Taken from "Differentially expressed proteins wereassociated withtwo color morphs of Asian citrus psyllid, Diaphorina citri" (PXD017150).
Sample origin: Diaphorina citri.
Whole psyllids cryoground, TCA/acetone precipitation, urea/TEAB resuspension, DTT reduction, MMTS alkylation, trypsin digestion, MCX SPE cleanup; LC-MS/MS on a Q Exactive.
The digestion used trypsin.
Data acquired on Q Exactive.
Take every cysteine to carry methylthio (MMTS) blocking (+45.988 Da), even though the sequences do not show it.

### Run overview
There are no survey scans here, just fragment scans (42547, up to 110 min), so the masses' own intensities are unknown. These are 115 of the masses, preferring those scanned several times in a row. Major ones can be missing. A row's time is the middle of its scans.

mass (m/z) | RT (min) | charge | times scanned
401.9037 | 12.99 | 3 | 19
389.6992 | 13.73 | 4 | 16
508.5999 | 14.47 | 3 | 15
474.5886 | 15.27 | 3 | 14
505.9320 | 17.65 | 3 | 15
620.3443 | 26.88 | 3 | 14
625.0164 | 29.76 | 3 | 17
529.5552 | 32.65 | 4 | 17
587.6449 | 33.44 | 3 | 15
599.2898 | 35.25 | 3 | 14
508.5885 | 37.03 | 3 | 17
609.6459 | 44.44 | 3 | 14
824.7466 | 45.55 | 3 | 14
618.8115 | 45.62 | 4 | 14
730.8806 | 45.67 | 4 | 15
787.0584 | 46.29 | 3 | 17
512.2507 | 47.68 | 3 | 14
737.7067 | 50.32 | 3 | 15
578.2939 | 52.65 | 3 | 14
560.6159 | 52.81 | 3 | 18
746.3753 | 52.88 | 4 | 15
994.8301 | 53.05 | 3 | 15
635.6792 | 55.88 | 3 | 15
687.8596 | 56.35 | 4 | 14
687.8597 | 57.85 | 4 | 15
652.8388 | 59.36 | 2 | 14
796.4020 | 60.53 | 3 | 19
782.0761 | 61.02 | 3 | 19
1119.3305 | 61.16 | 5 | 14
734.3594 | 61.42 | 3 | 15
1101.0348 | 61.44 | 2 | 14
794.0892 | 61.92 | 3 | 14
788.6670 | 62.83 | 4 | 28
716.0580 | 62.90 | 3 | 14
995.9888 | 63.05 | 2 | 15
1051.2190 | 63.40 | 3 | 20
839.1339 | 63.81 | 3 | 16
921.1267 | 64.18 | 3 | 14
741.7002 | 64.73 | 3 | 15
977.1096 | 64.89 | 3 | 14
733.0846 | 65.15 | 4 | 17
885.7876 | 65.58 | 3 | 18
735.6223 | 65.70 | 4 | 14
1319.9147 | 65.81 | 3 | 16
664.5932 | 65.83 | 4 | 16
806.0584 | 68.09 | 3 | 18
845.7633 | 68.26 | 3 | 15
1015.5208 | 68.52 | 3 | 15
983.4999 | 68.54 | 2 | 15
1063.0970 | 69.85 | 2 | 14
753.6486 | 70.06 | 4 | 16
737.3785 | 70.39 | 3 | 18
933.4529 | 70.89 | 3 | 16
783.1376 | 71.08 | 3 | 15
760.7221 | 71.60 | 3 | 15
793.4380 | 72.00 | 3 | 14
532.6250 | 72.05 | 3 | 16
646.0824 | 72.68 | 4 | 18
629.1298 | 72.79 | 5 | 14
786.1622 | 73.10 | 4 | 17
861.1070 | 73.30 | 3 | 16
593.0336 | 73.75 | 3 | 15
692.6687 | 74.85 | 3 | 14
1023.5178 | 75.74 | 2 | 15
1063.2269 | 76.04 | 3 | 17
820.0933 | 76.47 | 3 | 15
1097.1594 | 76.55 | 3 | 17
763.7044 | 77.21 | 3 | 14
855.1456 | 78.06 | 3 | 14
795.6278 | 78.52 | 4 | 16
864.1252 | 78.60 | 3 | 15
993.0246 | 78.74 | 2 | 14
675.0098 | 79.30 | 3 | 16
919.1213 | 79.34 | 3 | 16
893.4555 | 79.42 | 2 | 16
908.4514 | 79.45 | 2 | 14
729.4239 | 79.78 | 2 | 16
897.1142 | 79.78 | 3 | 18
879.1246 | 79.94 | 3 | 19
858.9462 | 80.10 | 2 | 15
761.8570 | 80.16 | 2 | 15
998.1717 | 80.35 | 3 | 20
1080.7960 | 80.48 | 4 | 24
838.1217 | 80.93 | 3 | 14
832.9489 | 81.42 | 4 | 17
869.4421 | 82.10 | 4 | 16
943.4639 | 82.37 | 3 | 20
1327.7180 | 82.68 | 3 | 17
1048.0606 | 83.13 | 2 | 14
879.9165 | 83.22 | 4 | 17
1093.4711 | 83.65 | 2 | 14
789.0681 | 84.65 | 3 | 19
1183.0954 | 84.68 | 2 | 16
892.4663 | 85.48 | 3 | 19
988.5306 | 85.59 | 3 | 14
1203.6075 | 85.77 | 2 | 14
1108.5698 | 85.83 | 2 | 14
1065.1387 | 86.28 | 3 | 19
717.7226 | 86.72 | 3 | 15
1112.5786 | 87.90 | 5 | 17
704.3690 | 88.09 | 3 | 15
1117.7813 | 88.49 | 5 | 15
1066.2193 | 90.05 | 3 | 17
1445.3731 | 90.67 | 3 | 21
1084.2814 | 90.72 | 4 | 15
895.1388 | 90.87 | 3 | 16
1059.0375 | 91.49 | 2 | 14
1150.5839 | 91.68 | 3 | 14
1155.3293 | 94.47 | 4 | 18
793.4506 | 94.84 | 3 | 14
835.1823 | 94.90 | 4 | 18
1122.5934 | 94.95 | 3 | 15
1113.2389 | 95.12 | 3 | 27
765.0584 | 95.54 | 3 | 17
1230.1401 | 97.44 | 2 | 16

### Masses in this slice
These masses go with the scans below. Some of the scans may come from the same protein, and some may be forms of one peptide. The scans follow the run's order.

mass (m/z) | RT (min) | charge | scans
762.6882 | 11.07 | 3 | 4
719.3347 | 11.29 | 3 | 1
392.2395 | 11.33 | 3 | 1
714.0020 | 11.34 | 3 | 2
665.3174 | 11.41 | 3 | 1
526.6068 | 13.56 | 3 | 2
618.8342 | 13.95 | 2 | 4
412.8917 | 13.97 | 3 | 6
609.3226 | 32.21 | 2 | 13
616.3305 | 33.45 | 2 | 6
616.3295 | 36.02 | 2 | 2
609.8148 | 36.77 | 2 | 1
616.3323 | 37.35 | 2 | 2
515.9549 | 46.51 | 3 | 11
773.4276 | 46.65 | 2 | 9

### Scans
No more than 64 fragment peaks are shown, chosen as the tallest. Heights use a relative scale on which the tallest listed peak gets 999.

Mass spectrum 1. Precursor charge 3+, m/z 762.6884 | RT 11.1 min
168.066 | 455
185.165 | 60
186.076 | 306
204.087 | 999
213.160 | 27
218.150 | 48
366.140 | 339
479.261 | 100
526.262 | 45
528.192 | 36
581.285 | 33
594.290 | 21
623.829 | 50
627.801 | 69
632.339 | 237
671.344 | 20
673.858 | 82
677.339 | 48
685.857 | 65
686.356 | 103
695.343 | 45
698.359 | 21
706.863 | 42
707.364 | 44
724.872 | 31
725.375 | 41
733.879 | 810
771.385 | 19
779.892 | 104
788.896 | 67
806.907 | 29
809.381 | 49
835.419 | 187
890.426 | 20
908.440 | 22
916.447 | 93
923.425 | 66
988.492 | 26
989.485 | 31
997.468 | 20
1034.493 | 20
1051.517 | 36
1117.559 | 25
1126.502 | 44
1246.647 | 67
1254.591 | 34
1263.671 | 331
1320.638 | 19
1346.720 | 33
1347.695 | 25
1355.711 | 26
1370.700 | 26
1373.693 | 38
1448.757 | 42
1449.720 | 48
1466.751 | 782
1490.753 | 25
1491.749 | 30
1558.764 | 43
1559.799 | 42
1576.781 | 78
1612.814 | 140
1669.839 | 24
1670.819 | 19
Labelled peaks: none made
Candidates: no confident match

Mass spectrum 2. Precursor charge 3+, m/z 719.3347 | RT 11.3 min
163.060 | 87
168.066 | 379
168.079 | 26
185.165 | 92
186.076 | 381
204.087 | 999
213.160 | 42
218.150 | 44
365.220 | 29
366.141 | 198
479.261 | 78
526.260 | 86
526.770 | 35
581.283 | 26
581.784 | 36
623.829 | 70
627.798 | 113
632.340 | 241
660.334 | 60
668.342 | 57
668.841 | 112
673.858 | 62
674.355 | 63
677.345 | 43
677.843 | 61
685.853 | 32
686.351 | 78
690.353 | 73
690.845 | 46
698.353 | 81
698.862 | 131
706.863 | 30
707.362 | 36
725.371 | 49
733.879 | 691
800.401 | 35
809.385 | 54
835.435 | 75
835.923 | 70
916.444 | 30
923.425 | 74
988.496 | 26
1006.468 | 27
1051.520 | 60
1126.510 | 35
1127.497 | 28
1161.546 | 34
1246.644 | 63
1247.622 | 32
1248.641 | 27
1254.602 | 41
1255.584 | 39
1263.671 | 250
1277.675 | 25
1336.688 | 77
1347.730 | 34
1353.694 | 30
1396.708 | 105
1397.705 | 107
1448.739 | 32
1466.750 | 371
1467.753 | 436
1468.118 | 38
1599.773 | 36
Labelled peaks:
218.150: y2
365.220: y3
479.261: y4
809.385: y7
923.425: y8
1051.520: y9
526.260: y9++
213.160: b2
185.165: a2
168.066: ox HexNAc-2H2O
186.076: ox HexNAc-H2O
204.087: ox HexNAc
366.141: ox HexHexNAc
632.340: Y0++
733.879: Y1++
916.444: Y3++
1263.671: Y0
1466.750: Y1
1467.753: Y1 isotope
Candidates:
  IVKN(+892.32)NTDNFAK [high]
Protein: Uncharacterized protein LOC108253232 (LOC108253232, A0A3Q0JB07)

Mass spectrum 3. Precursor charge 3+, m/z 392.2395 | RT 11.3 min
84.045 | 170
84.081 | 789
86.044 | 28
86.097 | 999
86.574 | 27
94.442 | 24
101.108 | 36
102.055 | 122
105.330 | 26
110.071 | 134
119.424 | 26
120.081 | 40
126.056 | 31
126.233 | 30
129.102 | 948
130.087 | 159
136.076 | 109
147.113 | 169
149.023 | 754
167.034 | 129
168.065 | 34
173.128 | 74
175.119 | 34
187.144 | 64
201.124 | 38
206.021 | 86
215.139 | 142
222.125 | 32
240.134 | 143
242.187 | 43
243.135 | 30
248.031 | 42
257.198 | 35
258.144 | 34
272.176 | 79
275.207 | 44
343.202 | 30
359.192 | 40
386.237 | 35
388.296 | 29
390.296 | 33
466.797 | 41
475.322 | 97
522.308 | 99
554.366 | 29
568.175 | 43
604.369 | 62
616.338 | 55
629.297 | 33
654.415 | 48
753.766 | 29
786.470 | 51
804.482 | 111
Labelled peaks:
147.113: y1
275.207: y2
388.296: y3
475.322: y4
604.369: y5
804.482: y7
466.797: y8++
243.135: b2
129.102: y1-H2O
130.087: y1-NH3
257.198: y2-H2O
786.470: y7-H2O
522.308: y9-H2O++
215.139: a2
386.237: precursor-H2O+++
359.192: internal EKT
84.045: Imm-E-H2O
84.081: Imm-K-NH3
86.097: Imm-L/I
101.108: Imm-K
102.055: Imm-E
Candidates:
  LEKTVESLKK [very high]
Protein: Uncharacterized protein LOC108253232 (LOC108253232, A0A3Q0JB07)

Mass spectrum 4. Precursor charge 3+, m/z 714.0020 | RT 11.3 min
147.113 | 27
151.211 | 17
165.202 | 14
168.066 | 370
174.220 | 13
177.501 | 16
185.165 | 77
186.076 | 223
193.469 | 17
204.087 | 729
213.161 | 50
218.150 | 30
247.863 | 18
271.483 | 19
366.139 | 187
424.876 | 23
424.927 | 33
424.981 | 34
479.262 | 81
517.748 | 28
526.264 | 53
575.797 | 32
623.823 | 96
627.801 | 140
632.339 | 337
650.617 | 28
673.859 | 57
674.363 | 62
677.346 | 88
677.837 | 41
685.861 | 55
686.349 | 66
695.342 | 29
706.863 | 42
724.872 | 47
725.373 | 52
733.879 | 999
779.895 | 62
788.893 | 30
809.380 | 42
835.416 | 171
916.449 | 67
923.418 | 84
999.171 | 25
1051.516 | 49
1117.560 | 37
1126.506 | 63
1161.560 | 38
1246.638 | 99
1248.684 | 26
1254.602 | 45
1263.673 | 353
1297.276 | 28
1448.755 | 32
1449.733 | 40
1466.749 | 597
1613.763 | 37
Labelled peaks:
147.113: y1
218.150: y2
479.262: y4
695.342: y6
809.380: y7
923.418: y8
1051.516: y9
526.264: y9++
575.797: y10++
213.161: b2
1117.560: b10
517.748: y9-NH3++
185.165: a2
168.066: ox HexNAc-2H2O
186.076: ox HexNAc-H2O
204.087: ox HexNAc
366.139: ox HexHexNAc
632.339: Y0++
733.879: Y1++
835.416: Y2++
916.449: Y3++
1263.673: Y0
1466.749: Y1
Candidates:
  IVKNNTDNFAK plus an N-glycan near 876 Da; its composition is open [high]
Protein: Uncharacterized protein LOC108253232 (LOC108253232, A0A3Q0JB07)

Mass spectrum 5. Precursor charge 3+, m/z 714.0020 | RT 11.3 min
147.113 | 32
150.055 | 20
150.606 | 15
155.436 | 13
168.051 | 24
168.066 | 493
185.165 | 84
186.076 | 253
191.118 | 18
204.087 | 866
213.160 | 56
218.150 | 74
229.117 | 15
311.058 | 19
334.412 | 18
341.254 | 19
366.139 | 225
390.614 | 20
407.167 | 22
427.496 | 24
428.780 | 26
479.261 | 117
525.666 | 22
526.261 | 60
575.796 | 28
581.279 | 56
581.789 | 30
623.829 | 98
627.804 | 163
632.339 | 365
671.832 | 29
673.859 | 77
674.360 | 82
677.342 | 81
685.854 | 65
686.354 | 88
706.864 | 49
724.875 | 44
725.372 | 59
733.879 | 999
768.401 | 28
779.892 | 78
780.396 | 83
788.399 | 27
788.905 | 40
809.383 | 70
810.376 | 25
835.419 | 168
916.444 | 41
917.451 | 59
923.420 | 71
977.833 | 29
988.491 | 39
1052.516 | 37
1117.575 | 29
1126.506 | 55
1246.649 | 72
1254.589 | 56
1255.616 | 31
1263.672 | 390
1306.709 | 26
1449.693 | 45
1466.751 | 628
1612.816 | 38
Labelled peaks:
147.113: y1
218.150: y2
479.261: y4
809.383: y7
923.420: y8
526.261: y9++
575.796: y10++
213.160: b2
341.254: b3
185.165: a2
168.066: ox HexNAc-2H2O
186.076: ox HexNAc-H2O
204.087: ox HexNAc
366.139: ox HexHexNAc
632.339: Y0++
733.879: Y1++
835.419: Y2++
916.444: Y3++
1263.672: Y0
1466.751: Y1
1612.816: Y1+Fuc
Candidates:
  IVKN(+876.32)NTDNFAK [high]
Protein: Uncharacterized protein LOC108253232 (LOC108253232, A0A3Q0JB07)

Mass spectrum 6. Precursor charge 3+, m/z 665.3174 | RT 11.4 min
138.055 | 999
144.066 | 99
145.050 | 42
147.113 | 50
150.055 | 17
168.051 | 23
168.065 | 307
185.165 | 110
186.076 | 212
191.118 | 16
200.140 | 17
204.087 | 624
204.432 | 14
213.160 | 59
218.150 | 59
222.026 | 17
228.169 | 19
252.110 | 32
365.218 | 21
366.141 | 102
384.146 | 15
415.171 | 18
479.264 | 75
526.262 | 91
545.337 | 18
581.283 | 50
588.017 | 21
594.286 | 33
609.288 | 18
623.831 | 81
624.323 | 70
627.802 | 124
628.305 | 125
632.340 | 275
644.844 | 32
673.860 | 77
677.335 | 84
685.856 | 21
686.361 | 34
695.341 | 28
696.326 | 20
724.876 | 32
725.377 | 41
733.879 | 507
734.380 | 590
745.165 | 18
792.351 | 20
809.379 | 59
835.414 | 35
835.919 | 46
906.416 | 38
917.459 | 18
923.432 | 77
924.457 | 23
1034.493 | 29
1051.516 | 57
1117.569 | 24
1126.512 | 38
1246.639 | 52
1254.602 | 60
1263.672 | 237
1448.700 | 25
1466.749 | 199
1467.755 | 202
Labelled peaks:
147.113: y1
218.150: y2
365.218: y3
479.264: y4
594.286: y5
695.341: y6
809.379: y7
923.432: y8
1051.516: y9
526.262: y9++
213.160: b2
1117.569: b10
200.140: y2-H2O
792.351: y7-NH3
1034.493: y9-NH3
185.165: a2
138.055: ox HexNAc fragment
144.066: ox HexNAc fragment
168.065: ox HexNAc-2H2O
186.076: ox HexNAc-H2O
204.087: ox HexNAc
366.141: ox HexHexNAc
632.340: Y0++
733.879: Y1++
835.414: Y2++
1263.672: Y0
1466.749: Y1
228.169: internal VK
734.380: Y1++ isotope
835.919: Y2++ isotope
1467.755: Y1 isotope
Candidates:
  IVKN(+730.26)NTDNFAK [high]
Protein: Uncharacterized protein LOC108253232 (LOC108253232, A0A3Q0JB07)

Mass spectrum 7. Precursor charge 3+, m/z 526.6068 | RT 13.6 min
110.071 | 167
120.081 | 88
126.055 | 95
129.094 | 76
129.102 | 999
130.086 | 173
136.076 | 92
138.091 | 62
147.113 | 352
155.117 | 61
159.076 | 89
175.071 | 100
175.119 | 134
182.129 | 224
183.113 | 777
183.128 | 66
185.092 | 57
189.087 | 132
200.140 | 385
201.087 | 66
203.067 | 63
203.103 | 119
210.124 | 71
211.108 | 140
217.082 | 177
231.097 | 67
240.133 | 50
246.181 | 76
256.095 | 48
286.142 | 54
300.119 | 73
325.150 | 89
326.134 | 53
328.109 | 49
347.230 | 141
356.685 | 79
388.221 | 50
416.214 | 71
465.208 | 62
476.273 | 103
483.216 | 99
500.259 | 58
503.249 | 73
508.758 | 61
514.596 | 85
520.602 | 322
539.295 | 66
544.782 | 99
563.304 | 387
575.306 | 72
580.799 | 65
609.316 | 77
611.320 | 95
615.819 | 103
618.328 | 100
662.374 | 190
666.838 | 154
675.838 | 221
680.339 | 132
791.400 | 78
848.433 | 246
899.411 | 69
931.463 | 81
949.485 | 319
Labelled peaks:
147.113: y1
246.181: y2
347.230: y3
476.273: y4
563.304: y5
662.374: y6
848.433: y8
949.485: y9
539.295: y10++
618.328: y12++
675.838: y13++
129.102: y1-H2O
130.086: y1-NH3
416.214: y8-NH3++
931.463: y9-H2O
609.316: y12-H2O++
666.838: y13-H2O++
210.124: b2-H2O
211.108: b2-NH3
325.150: b3-H2O
326.134: b3-NH3
483.216: b5-H2O
611.320: b6-H2O
356.685: b7-H2O++
899.411: b9-NH3
200.140: a2
520.602: precursor-H2O+++
159.076: internal SA
175.071: internal DS-CO
189.087: internal SE-CO
203.067: internal DS
203.103: internal ET-CO
217.082: internal SE
231.097: internal ET
286.142: internal GEV
388.221: internal SAKT
Candidates:
  QVDSAKTGEVSETVK [very high]
Protein: Uncharacterized protein LOC108253232 (LOC108253232, A0A3Q0JB07)

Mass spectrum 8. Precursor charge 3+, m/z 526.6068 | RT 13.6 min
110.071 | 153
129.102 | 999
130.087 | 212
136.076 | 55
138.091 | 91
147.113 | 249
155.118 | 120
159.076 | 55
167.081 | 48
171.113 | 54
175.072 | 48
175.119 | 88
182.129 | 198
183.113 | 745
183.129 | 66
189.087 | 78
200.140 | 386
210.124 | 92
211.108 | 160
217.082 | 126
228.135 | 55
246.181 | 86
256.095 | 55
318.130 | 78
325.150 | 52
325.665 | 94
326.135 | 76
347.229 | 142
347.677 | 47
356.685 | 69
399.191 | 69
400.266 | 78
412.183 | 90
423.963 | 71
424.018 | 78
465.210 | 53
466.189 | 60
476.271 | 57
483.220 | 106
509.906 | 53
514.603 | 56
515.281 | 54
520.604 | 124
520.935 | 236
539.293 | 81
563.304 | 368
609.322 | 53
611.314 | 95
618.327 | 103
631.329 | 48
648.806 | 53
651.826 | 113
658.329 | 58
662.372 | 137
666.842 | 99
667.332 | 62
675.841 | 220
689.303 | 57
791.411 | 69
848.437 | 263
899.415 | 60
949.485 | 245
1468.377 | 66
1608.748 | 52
Same precursor as scan 7 and at about the same time. Shared peaks include scan 7's y4, y5, y6, y8, y9, y10++, y12++ and y13++.
Labelled peaks:
147.113: y1
246.181: y2
347.229: y3
476.271: y4
563.304: y5
662.372: y6
791.411: y7
848.437: y8
949.485: y9
539.293: y10++
618.327: y12++
675.841: y13++
228.135: b2
129.102: y1-H2O
130.087: y1-NH3
609.322: y12-H2O++
666.842: y13-H2O++
667.332: y13-NH3++
210.124: b2-H2O
211.108: b2-NH3
325.150: b3-H2O
326.135: b3-NH3
412.183: b4-H2O
483.220: b5-H2O
611.314: b6-H2O
356.685: b7-H2O++
899.415: b9-NH3
200.140: a2
520.604: precursor-H2O+++
520.935: precursor-NH3+++
159.076: internal SA
189.087: internal SE-CO
217.082: internal SE
318.130: internal SET
Candidates:
  QVDSAKTGEVSETVK [very high]
Protein: Uncharacterized protein LOC108253232 (LOC108253232, A0A3Q0JB07)

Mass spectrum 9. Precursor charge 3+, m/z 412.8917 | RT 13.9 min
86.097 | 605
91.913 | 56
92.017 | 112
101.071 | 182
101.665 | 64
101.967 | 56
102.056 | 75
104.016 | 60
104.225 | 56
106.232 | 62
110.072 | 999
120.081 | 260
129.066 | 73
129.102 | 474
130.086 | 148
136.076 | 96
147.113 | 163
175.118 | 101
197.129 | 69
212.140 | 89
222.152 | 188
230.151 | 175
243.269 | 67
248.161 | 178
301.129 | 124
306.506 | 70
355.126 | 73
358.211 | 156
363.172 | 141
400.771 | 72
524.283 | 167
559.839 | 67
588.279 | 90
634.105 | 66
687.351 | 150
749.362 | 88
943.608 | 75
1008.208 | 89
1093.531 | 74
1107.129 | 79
Labelled peaks:
147.113: y1
248.161: y2
230.151: b2
358.211: b3
129.102: y1-H2O
130.086: y1-NH3
212.140: b2-H2O
86.097: Imm-L/I
101.071: Imm-Q
102.056: Imm-E
120.081: Imm-F
Candidates:
  TKQIQENFTK [high]
Protein: Uncharacterized protein LOC108253232 (LOC108253232, A0A3Q0JB07)

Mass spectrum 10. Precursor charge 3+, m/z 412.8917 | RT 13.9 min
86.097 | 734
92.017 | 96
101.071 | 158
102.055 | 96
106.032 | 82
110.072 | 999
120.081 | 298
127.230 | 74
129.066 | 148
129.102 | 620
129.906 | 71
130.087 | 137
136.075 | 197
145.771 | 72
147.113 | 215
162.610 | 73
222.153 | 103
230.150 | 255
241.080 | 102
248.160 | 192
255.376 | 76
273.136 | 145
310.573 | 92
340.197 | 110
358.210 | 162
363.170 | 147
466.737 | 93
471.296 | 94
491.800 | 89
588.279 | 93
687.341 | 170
Same precursor as scan 9 and at about the same time. The peaks in common include scan 9's b2, b3, y1 and y2.
Labelled peaks:
147.113: y1
248.160: y2
230.150: b2
358.210: b3
471.296: b4
129.102: y1-H2O
130.087: y1-NH3
340.197: b3-H2O
363.170: internal NFT
86.097: Imm-L/I
101.071: Imm-Q
102.055: Imm-E
120.081: Imm-F
Candidates:
  TKQIQENFTK [very high]
Protein: Uncharacterized protein LOC108253232 (LOC108253232, A0A3Q0JB07)

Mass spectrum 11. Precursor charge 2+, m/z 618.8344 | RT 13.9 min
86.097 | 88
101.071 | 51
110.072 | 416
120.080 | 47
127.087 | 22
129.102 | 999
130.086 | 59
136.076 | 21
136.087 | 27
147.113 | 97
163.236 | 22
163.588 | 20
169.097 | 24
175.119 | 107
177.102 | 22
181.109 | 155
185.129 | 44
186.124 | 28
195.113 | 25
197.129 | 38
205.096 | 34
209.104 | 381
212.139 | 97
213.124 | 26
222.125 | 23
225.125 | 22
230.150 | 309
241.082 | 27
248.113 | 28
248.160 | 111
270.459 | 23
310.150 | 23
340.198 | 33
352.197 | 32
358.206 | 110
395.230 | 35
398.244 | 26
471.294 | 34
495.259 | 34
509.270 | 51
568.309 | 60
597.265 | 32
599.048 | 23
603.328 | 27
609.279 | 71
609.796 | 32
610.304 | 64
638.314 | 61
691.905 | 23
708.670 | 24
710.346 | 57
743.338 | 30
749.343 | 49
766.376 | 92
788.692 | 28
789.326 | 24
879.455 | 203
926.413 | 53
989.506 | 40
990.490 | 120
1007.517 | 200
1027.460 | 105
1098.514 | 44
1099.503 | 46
Same neutral mass as scan 9, in a different charge state and at about the same time. The peaks in common include that scan's b2, b3, y1 and y2.
Labelled peaks:
147.113: y1
248.160: y2
395.230: y3
509.270: y4
638.314: y5
766.376: y6
879.455: y7
1007.517: y8
568.309: y9++
230.150: b2
358.206: b3
471.294: b4
989.506: b8
495.259: b8++
129.102: y1-H2O
130.086: y1-NH3
749.343: y6-NH3
990.490: y8-NH3
212.139: b2-H2O
213.124: b2-NH3
340.198: b3-H2O
86.097: Imm-L/I
101.071: Imm-Q
120.080: Imm-F
Candidates:
  TKQIQENFTK [very high]
Protein: Uncharacterized protein LOC108253232 (LOC108253232, A0A3Q0JB07)

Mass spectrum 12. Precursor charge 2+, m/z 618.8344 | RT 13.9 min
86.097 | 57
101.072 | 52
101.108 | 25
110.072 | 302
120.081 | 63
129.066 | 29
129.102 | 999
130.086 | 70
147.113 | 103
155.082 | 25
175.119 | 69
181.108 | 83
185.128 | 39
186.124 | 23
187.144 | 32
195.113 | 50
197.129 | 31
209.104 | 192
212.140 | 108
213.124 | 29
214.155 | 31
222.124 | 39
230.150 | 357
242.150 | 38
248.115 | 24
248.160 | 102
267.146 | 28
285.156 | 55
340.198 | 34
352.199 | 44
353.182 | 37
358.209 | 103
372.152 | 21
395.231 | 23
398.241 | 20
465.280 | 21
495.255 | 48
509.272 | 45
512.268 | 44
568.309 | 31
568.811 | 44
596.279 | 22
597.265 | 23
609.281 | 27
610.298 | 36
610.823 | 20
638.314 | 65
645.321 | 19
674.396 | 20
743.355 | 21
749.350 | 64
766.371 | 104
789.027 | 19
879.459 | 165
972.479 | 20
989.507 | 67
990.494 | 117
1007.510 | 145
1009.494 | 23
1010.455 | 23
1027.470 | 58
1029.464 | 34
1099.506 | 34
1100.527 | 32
The same precursor as scan 11 and at about the same time. The peaks in common include scan 11's y2, y3, y4, y5, y6, y7, y8 and y9++.
Labelled peaks:
147.113: y1
248.160: y2
395.231: y3
509.272: y4
638.314: y5
766.371: y6
879.459: y7
1007.510: y8
568.309: y9++
230.150: b2
358.209: b3
989.507: b8
495.255: b8++
129.102: y1-H2O
130.086: y1-NH3
749.350: y6-NH3
990.494: y8-NH3
212.140: b2-H2O
213.124: b2-NH3
340.198: b3-H2O
972.479: b8-NH3
214.155: internal QI-CO
242.150: internal QI
372.152: internal QEN
86.097: Imm-L/I
101.072: Imm-Q
101.108: Imm-K
120.081: Imm-F
568.811: y9++ isotope
Candidates:
  TKQIQENFTK [very high]
Protein: Uncharacterized protein LOC108253232 (LOC108253232, A0A3Q0JB07)

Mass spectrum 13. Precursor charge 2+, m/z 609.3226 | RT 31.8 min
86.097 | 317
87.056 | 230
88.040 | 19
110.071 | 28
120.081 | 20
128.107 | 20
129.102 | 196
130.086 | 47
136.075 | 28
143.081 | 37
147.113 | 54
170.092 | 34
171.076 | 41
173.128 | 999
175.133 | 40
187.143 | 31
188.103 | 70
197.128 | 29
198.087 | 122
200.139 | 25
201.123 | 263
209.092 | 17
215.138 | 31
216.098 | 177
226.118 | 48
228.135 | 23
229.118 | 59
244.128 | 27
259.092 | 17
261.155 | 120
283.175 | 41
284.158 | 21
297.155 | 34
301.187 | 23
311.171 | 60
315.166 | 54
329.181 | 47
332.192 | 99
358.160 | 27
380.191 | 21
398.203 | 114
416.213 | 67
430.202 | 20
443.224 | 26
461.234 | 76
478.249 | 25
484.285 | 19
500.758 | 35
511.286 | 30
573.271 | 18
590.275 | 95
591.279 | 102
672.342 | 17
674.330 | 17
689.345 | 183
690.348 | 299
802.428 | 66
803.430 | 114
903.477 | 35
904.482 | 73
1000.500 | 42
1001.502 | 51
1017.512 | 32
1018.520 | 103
Labelled peaks:
147.113: y1
261.155: y2
332.192: y3
461.234: y4
590.275: y5
689.345: y6
802.428: y7
903.477: y8
1017.512: y9
201.123: b2
315.166: b3
416.213: b4
129.102: y1-H2O
130.086: y1-NH3
244.128: y2-NH3
443.224: y4-H2O
1000.500: y9-NH3
297.155: b3-H2O
398.203: b4-H2O
511.286: b5-H2O
173.128: a2
187.143: internal TI-CO
188.103: internal NT-CO
197.128: internal TI-H2O
198.087: internal NT-H2O
200.139: internal LN-CO
215.138: internal TI
216.098: internal NT
228.135: internal LN
229.118: internal VE
259.092: internal EE
311.171: internal LNT-H2O
329.181: internal LNT
358.160: internal VEE
86.097: Imm-L/I
87.056: Imm-N
1001.502: y9-NH3 isotope
Candidates:
  SLNTIVEEANK [very high]
Protein: Uncharacterized protein LOC108253232 (LOC108253232, A0A3Q0JB07)

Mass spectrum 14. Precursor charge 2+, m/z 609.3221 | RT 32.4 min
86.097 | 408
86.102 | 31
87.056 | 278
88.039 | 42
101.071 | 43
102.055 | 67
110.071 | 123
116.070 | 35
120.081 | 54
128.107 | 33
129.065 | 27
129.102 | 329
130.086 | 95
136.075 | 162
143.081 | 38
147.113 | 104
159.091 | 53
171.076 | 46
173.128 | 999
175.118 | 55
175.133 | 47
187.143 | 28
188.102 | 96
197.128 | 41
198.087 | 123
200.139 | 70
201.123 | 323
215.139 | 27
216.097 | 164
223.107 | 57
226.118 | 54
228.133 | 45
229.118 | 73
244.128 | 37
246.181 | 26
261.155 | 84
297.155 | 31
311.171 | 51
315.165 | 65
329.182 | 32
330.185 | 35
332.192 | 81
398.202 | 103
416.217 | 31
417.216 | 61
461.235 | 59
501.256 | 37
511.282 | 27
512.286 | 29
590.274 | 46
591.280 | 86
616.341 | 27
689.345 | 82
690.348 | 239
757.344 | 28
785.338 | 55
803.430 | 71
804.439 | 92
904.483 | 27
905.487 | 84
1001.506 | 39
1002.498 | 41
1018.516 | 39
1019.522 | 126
Same precursor as scan 13. Shared peaks include that scan's b3, b4, y1, y2, y3, y4, y5 and y6.
Labelled peaks:
147.113: y1
261.155: y2
332.192: y3
461.235: y4
590.274: y5
689.345: y6
201.123: b2
315.165: b3
416.217: b4
129.102: y1-H2O
130.086: y1-NH3
244.128: y2-NH3
297.155: b3-H2O
398.202: b4-H2O
511.282: b5-H2O
173.128: a2
187.143: internal TI-CO
188.102: internal NT-CO
197.128: internal TI-H2O
198.087: internal NT-H2O
200.139: internal LN-CO
215.139: internal TI
216.097: internal NT
228.133: internal LN
229.118: internal VE
311.171: internal LNT-H2O
329.182: internal LNT
86.097: Imm-L/I
87.056: Imm-N
102.055: Imm-E
Candidates:
  SLNTIVEEANK [very high]
Protein: Uncharacterized protein LOC108253232 (LOC108253232, A0A3Q0JB07)

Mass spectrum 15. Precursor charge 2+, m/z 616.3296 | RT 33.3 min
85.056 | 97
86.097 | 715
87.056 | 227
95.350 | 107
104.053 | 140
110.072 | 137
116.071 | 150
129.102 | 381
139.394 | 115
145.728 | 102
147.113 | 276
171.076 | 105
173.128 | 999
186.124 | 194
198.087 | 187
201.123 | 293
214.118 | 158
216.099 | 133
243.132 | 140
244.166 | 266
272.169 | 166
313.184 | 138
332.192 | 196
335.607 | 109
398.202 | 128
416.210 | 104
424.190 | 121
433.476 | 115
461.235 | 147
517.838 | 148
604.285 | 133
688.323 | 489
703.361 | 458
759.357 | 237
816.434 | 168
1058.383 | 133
Compared with scan 13, this peptide measures about 14.01 Da heavier. The peaks in common include scan 13's b2, b4, y1, y3 and y4. Shifted by that mass: scan 13's y5 to 604.285, y6 to 703.361, y7 to 816.434.
Labelled peaks:
147.113: y1
332.192: y3
461.235: y4
604.285: y5
703.361: y6
816.434: y7
201.123: b2
416.210: b4
129.102: y1-H2O
398.202: b4-H2O
173.128: a2
198.087: internal NT-H2O
216.099: internal NT
243.132: internal VE(+14.02)
86.097: Imm-L/I
87.056: Imm-N
Candidates:
  SLNTIVE(+14.02)EANK [high]
Protein: Uncharacterized protein LOC108253232 (LOC108253232, A0A3Q0JB07)

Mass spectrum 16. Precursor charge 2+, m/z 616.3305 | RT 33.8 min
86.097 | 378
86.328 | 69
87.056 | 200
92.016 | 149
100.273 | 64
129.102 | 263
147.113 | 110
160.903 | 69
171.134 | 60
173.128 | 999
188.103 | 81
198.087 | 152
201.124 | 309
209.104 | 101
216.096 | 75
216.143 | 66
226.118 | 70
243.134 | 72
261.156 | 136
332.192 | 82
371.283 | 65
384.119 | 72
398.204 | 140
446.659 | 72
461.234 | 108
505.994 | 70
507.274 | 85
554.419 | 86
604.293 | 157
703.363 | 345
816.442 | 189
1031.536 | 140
The same precursor as scan 15. Shared peaks include scan 15's b2, y1, y3, y4, y5, y6 and y7.
Labelled peaks:
147.113: y1
261.156: y2
332.192: y3
461.234: y4
604.293: y5
703.363: y6
816.442: y7
1031.536: y9
201.124: b2
129.102: y1-H2O
398.204: b4-H2O
173.128: a2
188.103: internal NT-CO
198.087: internal NT-H2O
216.096: internal NT
243.134: internal VE(+14.02)
86.097: Imm-L/I
87.056: Imm-N
Candidates:
  SLNTIVE(+14.02)EANK [high]
Protein: Uncharacterized protein LOC108253232 (LOC108253232, A0A3Q0JB07)

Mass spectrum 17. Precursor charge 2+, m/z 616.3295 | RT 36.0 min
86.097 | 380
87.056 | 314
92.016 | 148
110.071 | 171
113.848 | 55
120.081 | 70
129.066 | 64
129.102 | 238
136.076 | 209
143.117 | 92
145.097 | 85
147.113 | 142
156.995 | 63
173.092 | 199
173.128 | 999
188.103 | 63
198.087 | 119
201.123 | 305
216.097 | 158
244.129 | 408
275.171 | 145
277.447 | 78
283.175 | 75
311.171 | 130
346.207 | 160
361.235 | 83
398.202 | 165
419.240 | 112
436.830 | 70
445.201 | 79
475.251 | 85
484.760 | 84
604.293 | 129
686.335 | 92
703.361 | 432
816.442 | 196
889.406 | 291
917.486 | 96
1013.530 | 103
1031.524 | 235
Labelled peaks: none made
Candidates: no reliable match

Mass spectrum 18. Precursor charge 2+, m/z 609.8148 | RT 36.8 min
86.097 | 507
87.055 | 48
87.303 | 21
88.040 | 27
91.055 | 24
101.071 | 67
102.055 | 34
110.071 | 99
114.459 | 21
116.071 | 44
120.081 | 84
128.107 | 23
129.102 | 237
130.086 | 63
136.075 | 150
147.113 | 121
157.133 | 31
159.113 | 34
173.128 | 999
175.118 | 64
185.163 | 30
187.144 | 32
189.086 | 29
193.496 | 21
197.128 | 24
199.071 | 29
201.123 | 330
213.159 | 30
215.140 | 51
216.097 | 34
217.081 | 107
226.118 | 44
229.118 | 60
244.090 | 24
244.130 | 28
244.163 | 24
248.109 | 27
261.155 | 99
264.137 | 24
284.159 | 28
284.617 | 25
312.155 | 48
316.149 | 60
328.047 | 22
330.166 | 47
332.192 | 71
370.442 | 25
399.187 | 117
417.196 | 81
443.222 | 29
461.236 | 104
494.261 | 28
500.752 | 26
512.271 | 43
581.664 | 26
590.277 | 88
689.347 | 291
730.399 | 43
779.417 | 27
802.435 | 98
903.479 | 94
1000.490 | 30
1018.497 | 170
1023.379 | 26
Against scan 13, the neutral mass is about 0.98 Da heavier. Recurring here: that scan's y1, y2, y3, y4, y5, y6, y7 and y8. Shifted by that mass: that scan's b3 to 316.149, b4 to 417.196, y9 to 1018.497.
Labelled peaks:
147.113: y1
261.155: y2
332.192: y3
461.236: y4
590.277: y5
689.347: y6
802.435: y7
903.479: y8
1018.497: y9
201.123: b2
316.149: b3
417.196: b4
129.102: y1-H2O
130.086: y1-NH3
244.130: y2-NH3
443.222: y4-H2O
1000.490: y9-H2O
500.752: y9-H2O++
399.187: b4-H2O
512.271: b5-H2O
173.128: a2
185.163: internal IV-CO
187.144: internal TI-CO
189.086: internal N(+0.98)T-CO
197.128: internal TI-H2O
199.071: internal N(+0.98)T-H2O
213.159: internal IV
215.140: internal TI
217.081: internal N(+0.98)T
229.118: internal LN(+0.98)
312.155: internal LN(+0.98)T-H2O
330.166: internal LN(+0.98)T
86.097: Imm-L/I
87.055: Imm-N
102.055: Imm-E
Candidates:
  SLN(+0.98)TIVEEANK [very high]
Protein: Uncharacterized protein LOC108253232 (LOC108253232, A0A3Q0JB07)

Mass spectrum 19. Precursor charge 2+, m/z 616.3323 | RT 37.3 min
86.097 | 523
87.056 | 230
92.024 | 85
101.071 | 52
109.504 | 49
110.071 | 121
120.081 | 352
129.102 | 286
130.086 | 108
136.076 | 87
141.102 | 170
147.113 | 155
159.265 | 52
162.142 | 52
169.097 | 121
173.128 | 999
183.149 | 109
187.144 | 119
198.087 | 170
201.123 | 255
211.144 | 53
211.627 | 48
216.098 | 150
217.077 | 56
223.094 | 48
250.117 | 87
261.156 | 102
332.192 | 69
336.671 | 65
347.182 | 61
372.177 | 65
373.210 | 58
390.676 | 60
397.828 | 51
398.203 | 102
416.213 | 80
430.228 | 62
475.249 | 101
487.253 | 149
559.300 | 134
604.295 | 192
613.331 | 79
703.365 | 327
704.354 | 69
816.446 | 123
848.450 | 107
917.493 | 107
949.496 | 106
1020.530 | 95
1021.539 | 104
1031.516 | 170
Same precursor as scan 16, but 4 min later. A modification may sit on another residue here, which would move the fragments between the two sites. The peaks in common include scan 16's b2, y1, y2, y3, y5, y6 and y7.
Labelled peaks:
147.113: y1
261.156: y2
332.192: y3
475.249: y4
604.295: y5
703.365: y6
816.446: y7
917.493: y8
201.123: b2
416.213: b4
129.102: y1-H2O
130.086: y1-NH3
398.203: b4-H2O
173.128: a2
198.087: internal NT-H2O
216.098: internal NT
372.177: internal VEE(+14.02)
86.097: Imm-L/I
87.056: Imm-N
Candidates:
  SLNTIVEE(+14.02)ANK [high]
  SLNTIVE(+14.02)EANK [very low]
Protein: Uncharacterized protein LOC108253232 (LOC108253232, A0A3Q0JB07)

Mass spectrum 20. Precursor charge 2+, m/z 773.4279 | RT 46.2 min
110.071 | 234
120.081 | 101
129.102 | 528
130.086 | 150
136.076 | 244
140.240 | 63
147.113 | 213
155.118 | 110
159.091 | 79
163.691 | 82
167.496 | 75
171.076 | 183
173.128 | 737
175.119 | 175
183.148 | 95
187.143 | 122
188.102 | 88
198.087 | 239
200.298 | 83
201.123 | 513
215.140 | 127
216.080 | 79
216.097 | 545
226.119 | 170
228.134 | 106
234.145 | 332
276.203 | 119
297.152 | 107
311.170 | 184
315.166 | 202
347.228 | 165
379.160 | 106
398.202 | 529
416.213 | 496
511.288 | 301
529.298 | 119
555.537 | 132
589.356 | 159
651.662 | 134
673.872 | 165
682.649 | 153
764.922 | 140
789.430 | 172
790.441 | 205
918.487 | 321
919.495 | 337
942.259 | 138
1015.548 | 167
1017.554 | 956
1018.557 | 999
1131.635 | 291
Compared with scan 13, the neutral mass is about 328.21 Da heavier. The peaks in common include that scan's b2, b3, b4 and y1. Moved by the same mass: scan 13's y5 to 918.487 (y8 here), y6 to 1017.554 (y9 here).
Labelled peaks:
147.113: y1
234.145: y2
347.228: y3
918.487: y8
1017.554: y9
201.123: b2
315.166: b3
416.213: b4
529.298: b5
129.102: y1-H2O
130.086: y1-NH3
297.152: b3-H2O
398.202: b4-H2O
511.288: b5-H2O
173.128: a2
187.143: internal TI-CO
188.102: internal NT-CO
198.087: internal NT-H2O
215.140: internal TI
216.097: internal NT
228.134: internal LN
919.495: y8 isotope
1018.557: y9 isotope
Candidates:
  SLNTIVEEANKLSK [very high]
Protein: Uncharacterized protein LOC108253232 (LOC108253232, A0A3Q0JB07)

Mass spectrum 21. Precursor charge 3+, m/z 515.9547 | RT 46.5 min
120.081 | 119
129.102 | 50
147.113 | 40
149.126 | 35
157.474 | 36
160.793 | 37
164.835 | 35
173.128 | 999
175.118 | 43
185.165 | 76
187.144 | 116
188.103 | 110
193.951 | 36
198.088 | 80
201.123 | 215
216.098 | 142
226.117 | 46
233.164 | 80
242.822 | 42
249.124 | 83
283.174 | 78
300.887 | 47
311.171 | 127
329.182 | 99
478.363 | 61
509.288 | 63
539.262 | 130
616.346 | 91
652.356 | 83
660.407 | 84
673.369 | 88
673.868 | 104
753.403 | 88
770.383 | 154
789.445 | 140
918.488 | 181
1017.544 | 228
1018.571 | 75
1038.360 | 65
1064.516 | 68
Same neutral mass as scan 20, in a different charge state and at about the same time. Recurring here: that scan's b2, y1, y8 and y9.
Labelled peaks:
147.113: y1
660.407: y6
789.445: y7
918.488: y8
1017.544: y9
509.288: y9++
616.346: y11++
673.369: y12++
201.123: b2
129.102: y1-H2O
173.128: a2
188.103: internal NT-CO
198.088: internal NT-H2O
216.098: internal NT
311.171: internal LNT-H2O
329.182: internal LNT
673.868: y12++ isotope
Candidates:
  SLNTIVEEANKLSK [very high]
Protein: Uncharacterized protein LOC108253232 (LOC108253232, A0A3Q0JB07)

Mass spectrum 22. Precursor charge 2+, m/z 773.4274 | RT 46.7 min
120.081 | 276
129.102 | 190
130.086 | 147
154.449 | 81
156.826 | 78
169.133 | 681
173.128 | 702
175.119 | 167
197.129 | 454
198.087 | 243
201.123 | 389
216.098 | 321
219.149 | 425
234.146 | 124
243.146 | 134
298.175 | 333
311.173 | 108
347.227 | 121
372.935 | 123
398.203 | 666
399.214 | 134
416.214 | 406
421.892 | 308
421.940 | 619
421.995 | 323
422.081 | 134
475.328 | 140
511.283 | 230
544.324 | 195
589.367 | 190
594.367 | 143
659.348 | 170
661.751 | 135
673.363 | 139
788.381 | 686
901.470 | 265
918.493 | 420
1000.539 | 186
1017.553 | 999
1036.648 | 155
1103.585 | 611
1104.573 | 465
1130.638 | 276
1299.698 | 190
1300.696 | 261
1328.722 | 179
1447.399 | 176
Same precursor as scan 20. Shared peaks include that scan's b2, b4, y2, y3, y8 and y9.
Labelled peaks:
234.146: y2
347.227: y3
475.328: y4
589.367: y5
918.493: y8
1017.553: y9
1130.638: y10
673.363: y12++
201.123: b2
416.214: b4
129.102: y1-H2O
130.086: y1-NH3
901.470: y8-NH3
1000.539: y9-NH3
1328.722: y12-NH3
398.203: b4-H2O
511.283: b5-H2O
173.128: a2
198.087: internal NT-H2O
216.098: internal NT
243.146: internal NK
Candidates:
  SLNTIVEEANKLSK [very high]
Protein: Uncharacterized protein LOC108253232 (LOC108253232, A0A3Q0JB07)

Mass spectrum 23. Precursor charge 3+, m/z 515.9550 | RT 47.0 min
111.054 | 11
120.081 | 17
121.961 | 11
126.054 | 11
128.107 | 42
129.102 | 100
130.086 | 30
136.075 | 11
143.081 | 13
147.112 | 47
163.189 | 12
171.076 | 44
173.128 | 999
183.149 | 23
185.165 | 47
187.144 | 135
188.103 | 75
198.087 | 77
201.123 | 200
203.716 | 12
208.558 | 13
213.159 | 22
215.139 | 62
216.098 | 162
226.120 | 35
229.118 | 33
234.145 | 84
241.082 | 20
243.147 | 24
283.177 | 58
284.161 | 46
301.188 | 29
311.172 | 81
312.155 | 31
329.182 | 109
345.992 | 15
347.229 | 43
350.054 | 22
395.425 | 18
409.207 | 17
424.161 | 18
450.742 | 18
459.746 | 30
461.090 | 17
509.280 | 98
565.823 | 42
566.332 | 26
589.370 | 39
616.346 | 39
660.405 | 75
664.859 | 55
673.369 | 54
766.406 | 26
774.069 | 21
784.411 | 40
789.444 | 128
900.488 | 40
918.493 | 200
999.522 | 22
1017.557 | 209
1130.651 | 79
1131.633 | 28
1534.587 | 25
The same precursor as scan 21. The peaks in common include scan 21's y1, y6, y7, y8, y9, y9++, y11++ and y12++.
Labelled peaks:
147.112: y1
234.145: y2
347.229: y3
589.370: y5
660.405: y6
789.444: y7
918.493: y8
459.746: y8++
1017.557: y9
509.280: y9++
1130.651: y10
565.823: y10++
616.346: y11++
673.369: y12++
201.123: b2
129.102: y1-H2O
130.086: y1-NH3
900.488: y8-H2O
450.742: y8-H2O++
664.859: y12-NH3++
173.128: a2
185.165: internal IV-CO
187.144: internal TI-CO
188.103: internal NT-CO
198.087: internal NT-H2O
213.159: internal IV
215.139: internal TI
216.098: internal NT
229.118: internal VE
243.147: internal NK
311.172: internal LNT-H2O
329.182: internal LNT
Candidates:
  SLNTIVEEANKLSK [very high]
Protein: Uncharacterized protein LOC108253232 (LOC108253232, A0A3Q0JB07)

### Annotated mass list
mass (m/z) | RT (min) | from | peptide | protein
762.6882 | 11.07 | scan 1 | not assigned | -
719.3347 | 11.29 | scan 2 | IVKN(+892.32)NTDNFAK | Uncharacterized protein LOC108253232 (A0A3Q0JB07)
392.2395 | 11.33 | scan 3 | LEKTVESLKK | Uncharacterized protein LOC108253232 (A0A3Q0JB07)
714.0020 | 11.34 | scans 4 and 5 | IVKNNTDNFAK with an N-glycan of about 876 Da, composition not settled | Uncharacterized protein LOC108253232 (A0A3Q0JB07)
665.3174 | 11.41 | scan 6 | IVKN(+730.26)NTDNFAK | Uncharacterized protein LOC108253232 (A0A3Q0JB07)
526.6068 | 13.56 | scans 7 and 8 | QVDSAKTGEVSETVK | Uncharacterized protein LOC108253232 (A0A3Q0JB07)
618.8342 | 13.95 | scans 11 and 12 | TKQIQENFTK | Uncharacterized protein LOC108253232 (A0A3Q0JB07)
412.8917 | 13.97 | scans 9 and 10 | TKQIQENFTK | Uncharacterized protein LOC108253232 (A0A3Q0JB07)
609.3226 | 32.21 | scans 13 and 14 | SLNTIVEEANK | Uncharacterized protein LOC108253232 (A0A3Q0JB07)
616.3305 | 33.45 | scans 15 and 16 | SLNTIVE(+14.02)EANK | Uncharacterized protein LOC108253232 (A0A3Q0JB07)
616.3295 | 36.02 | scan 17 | not assigned | -
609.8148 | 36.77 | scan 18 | SLN(+0.98)TIVEEANK | Uncharacterized protein LOC108253232 (A0A3Q0JB07)
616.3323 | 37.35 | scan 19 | SLNTIVEE(+14.02)ANK (site uncertain) | Uncharacterized protein LOC108253232 (A0A3Q0JB07)
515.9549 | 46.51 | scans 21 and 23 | SLNTIVEEANKLSK | Uncharacterized protein LOC108253232 (A0A3Q0JB07)
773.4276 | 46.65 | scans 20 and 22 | SLNTIVEEANKLSK | Uncharacterized protein LOC108253232 (A0A3Q0JB07)

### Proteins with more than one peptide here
- Scans 2, 3, 4, 5, 6, 7, 8, 9, 10, 11, 12, 13, 14, 15, 16, 18, 19, 20, 21, 22 and 23: 6 peptides of Uncharacterized protein LOC108253232 (LOC108253232, A0A3Q0JB07). These scans cover residues 23-33, 92-106, 112-121 and 132-155 of its 205 residues.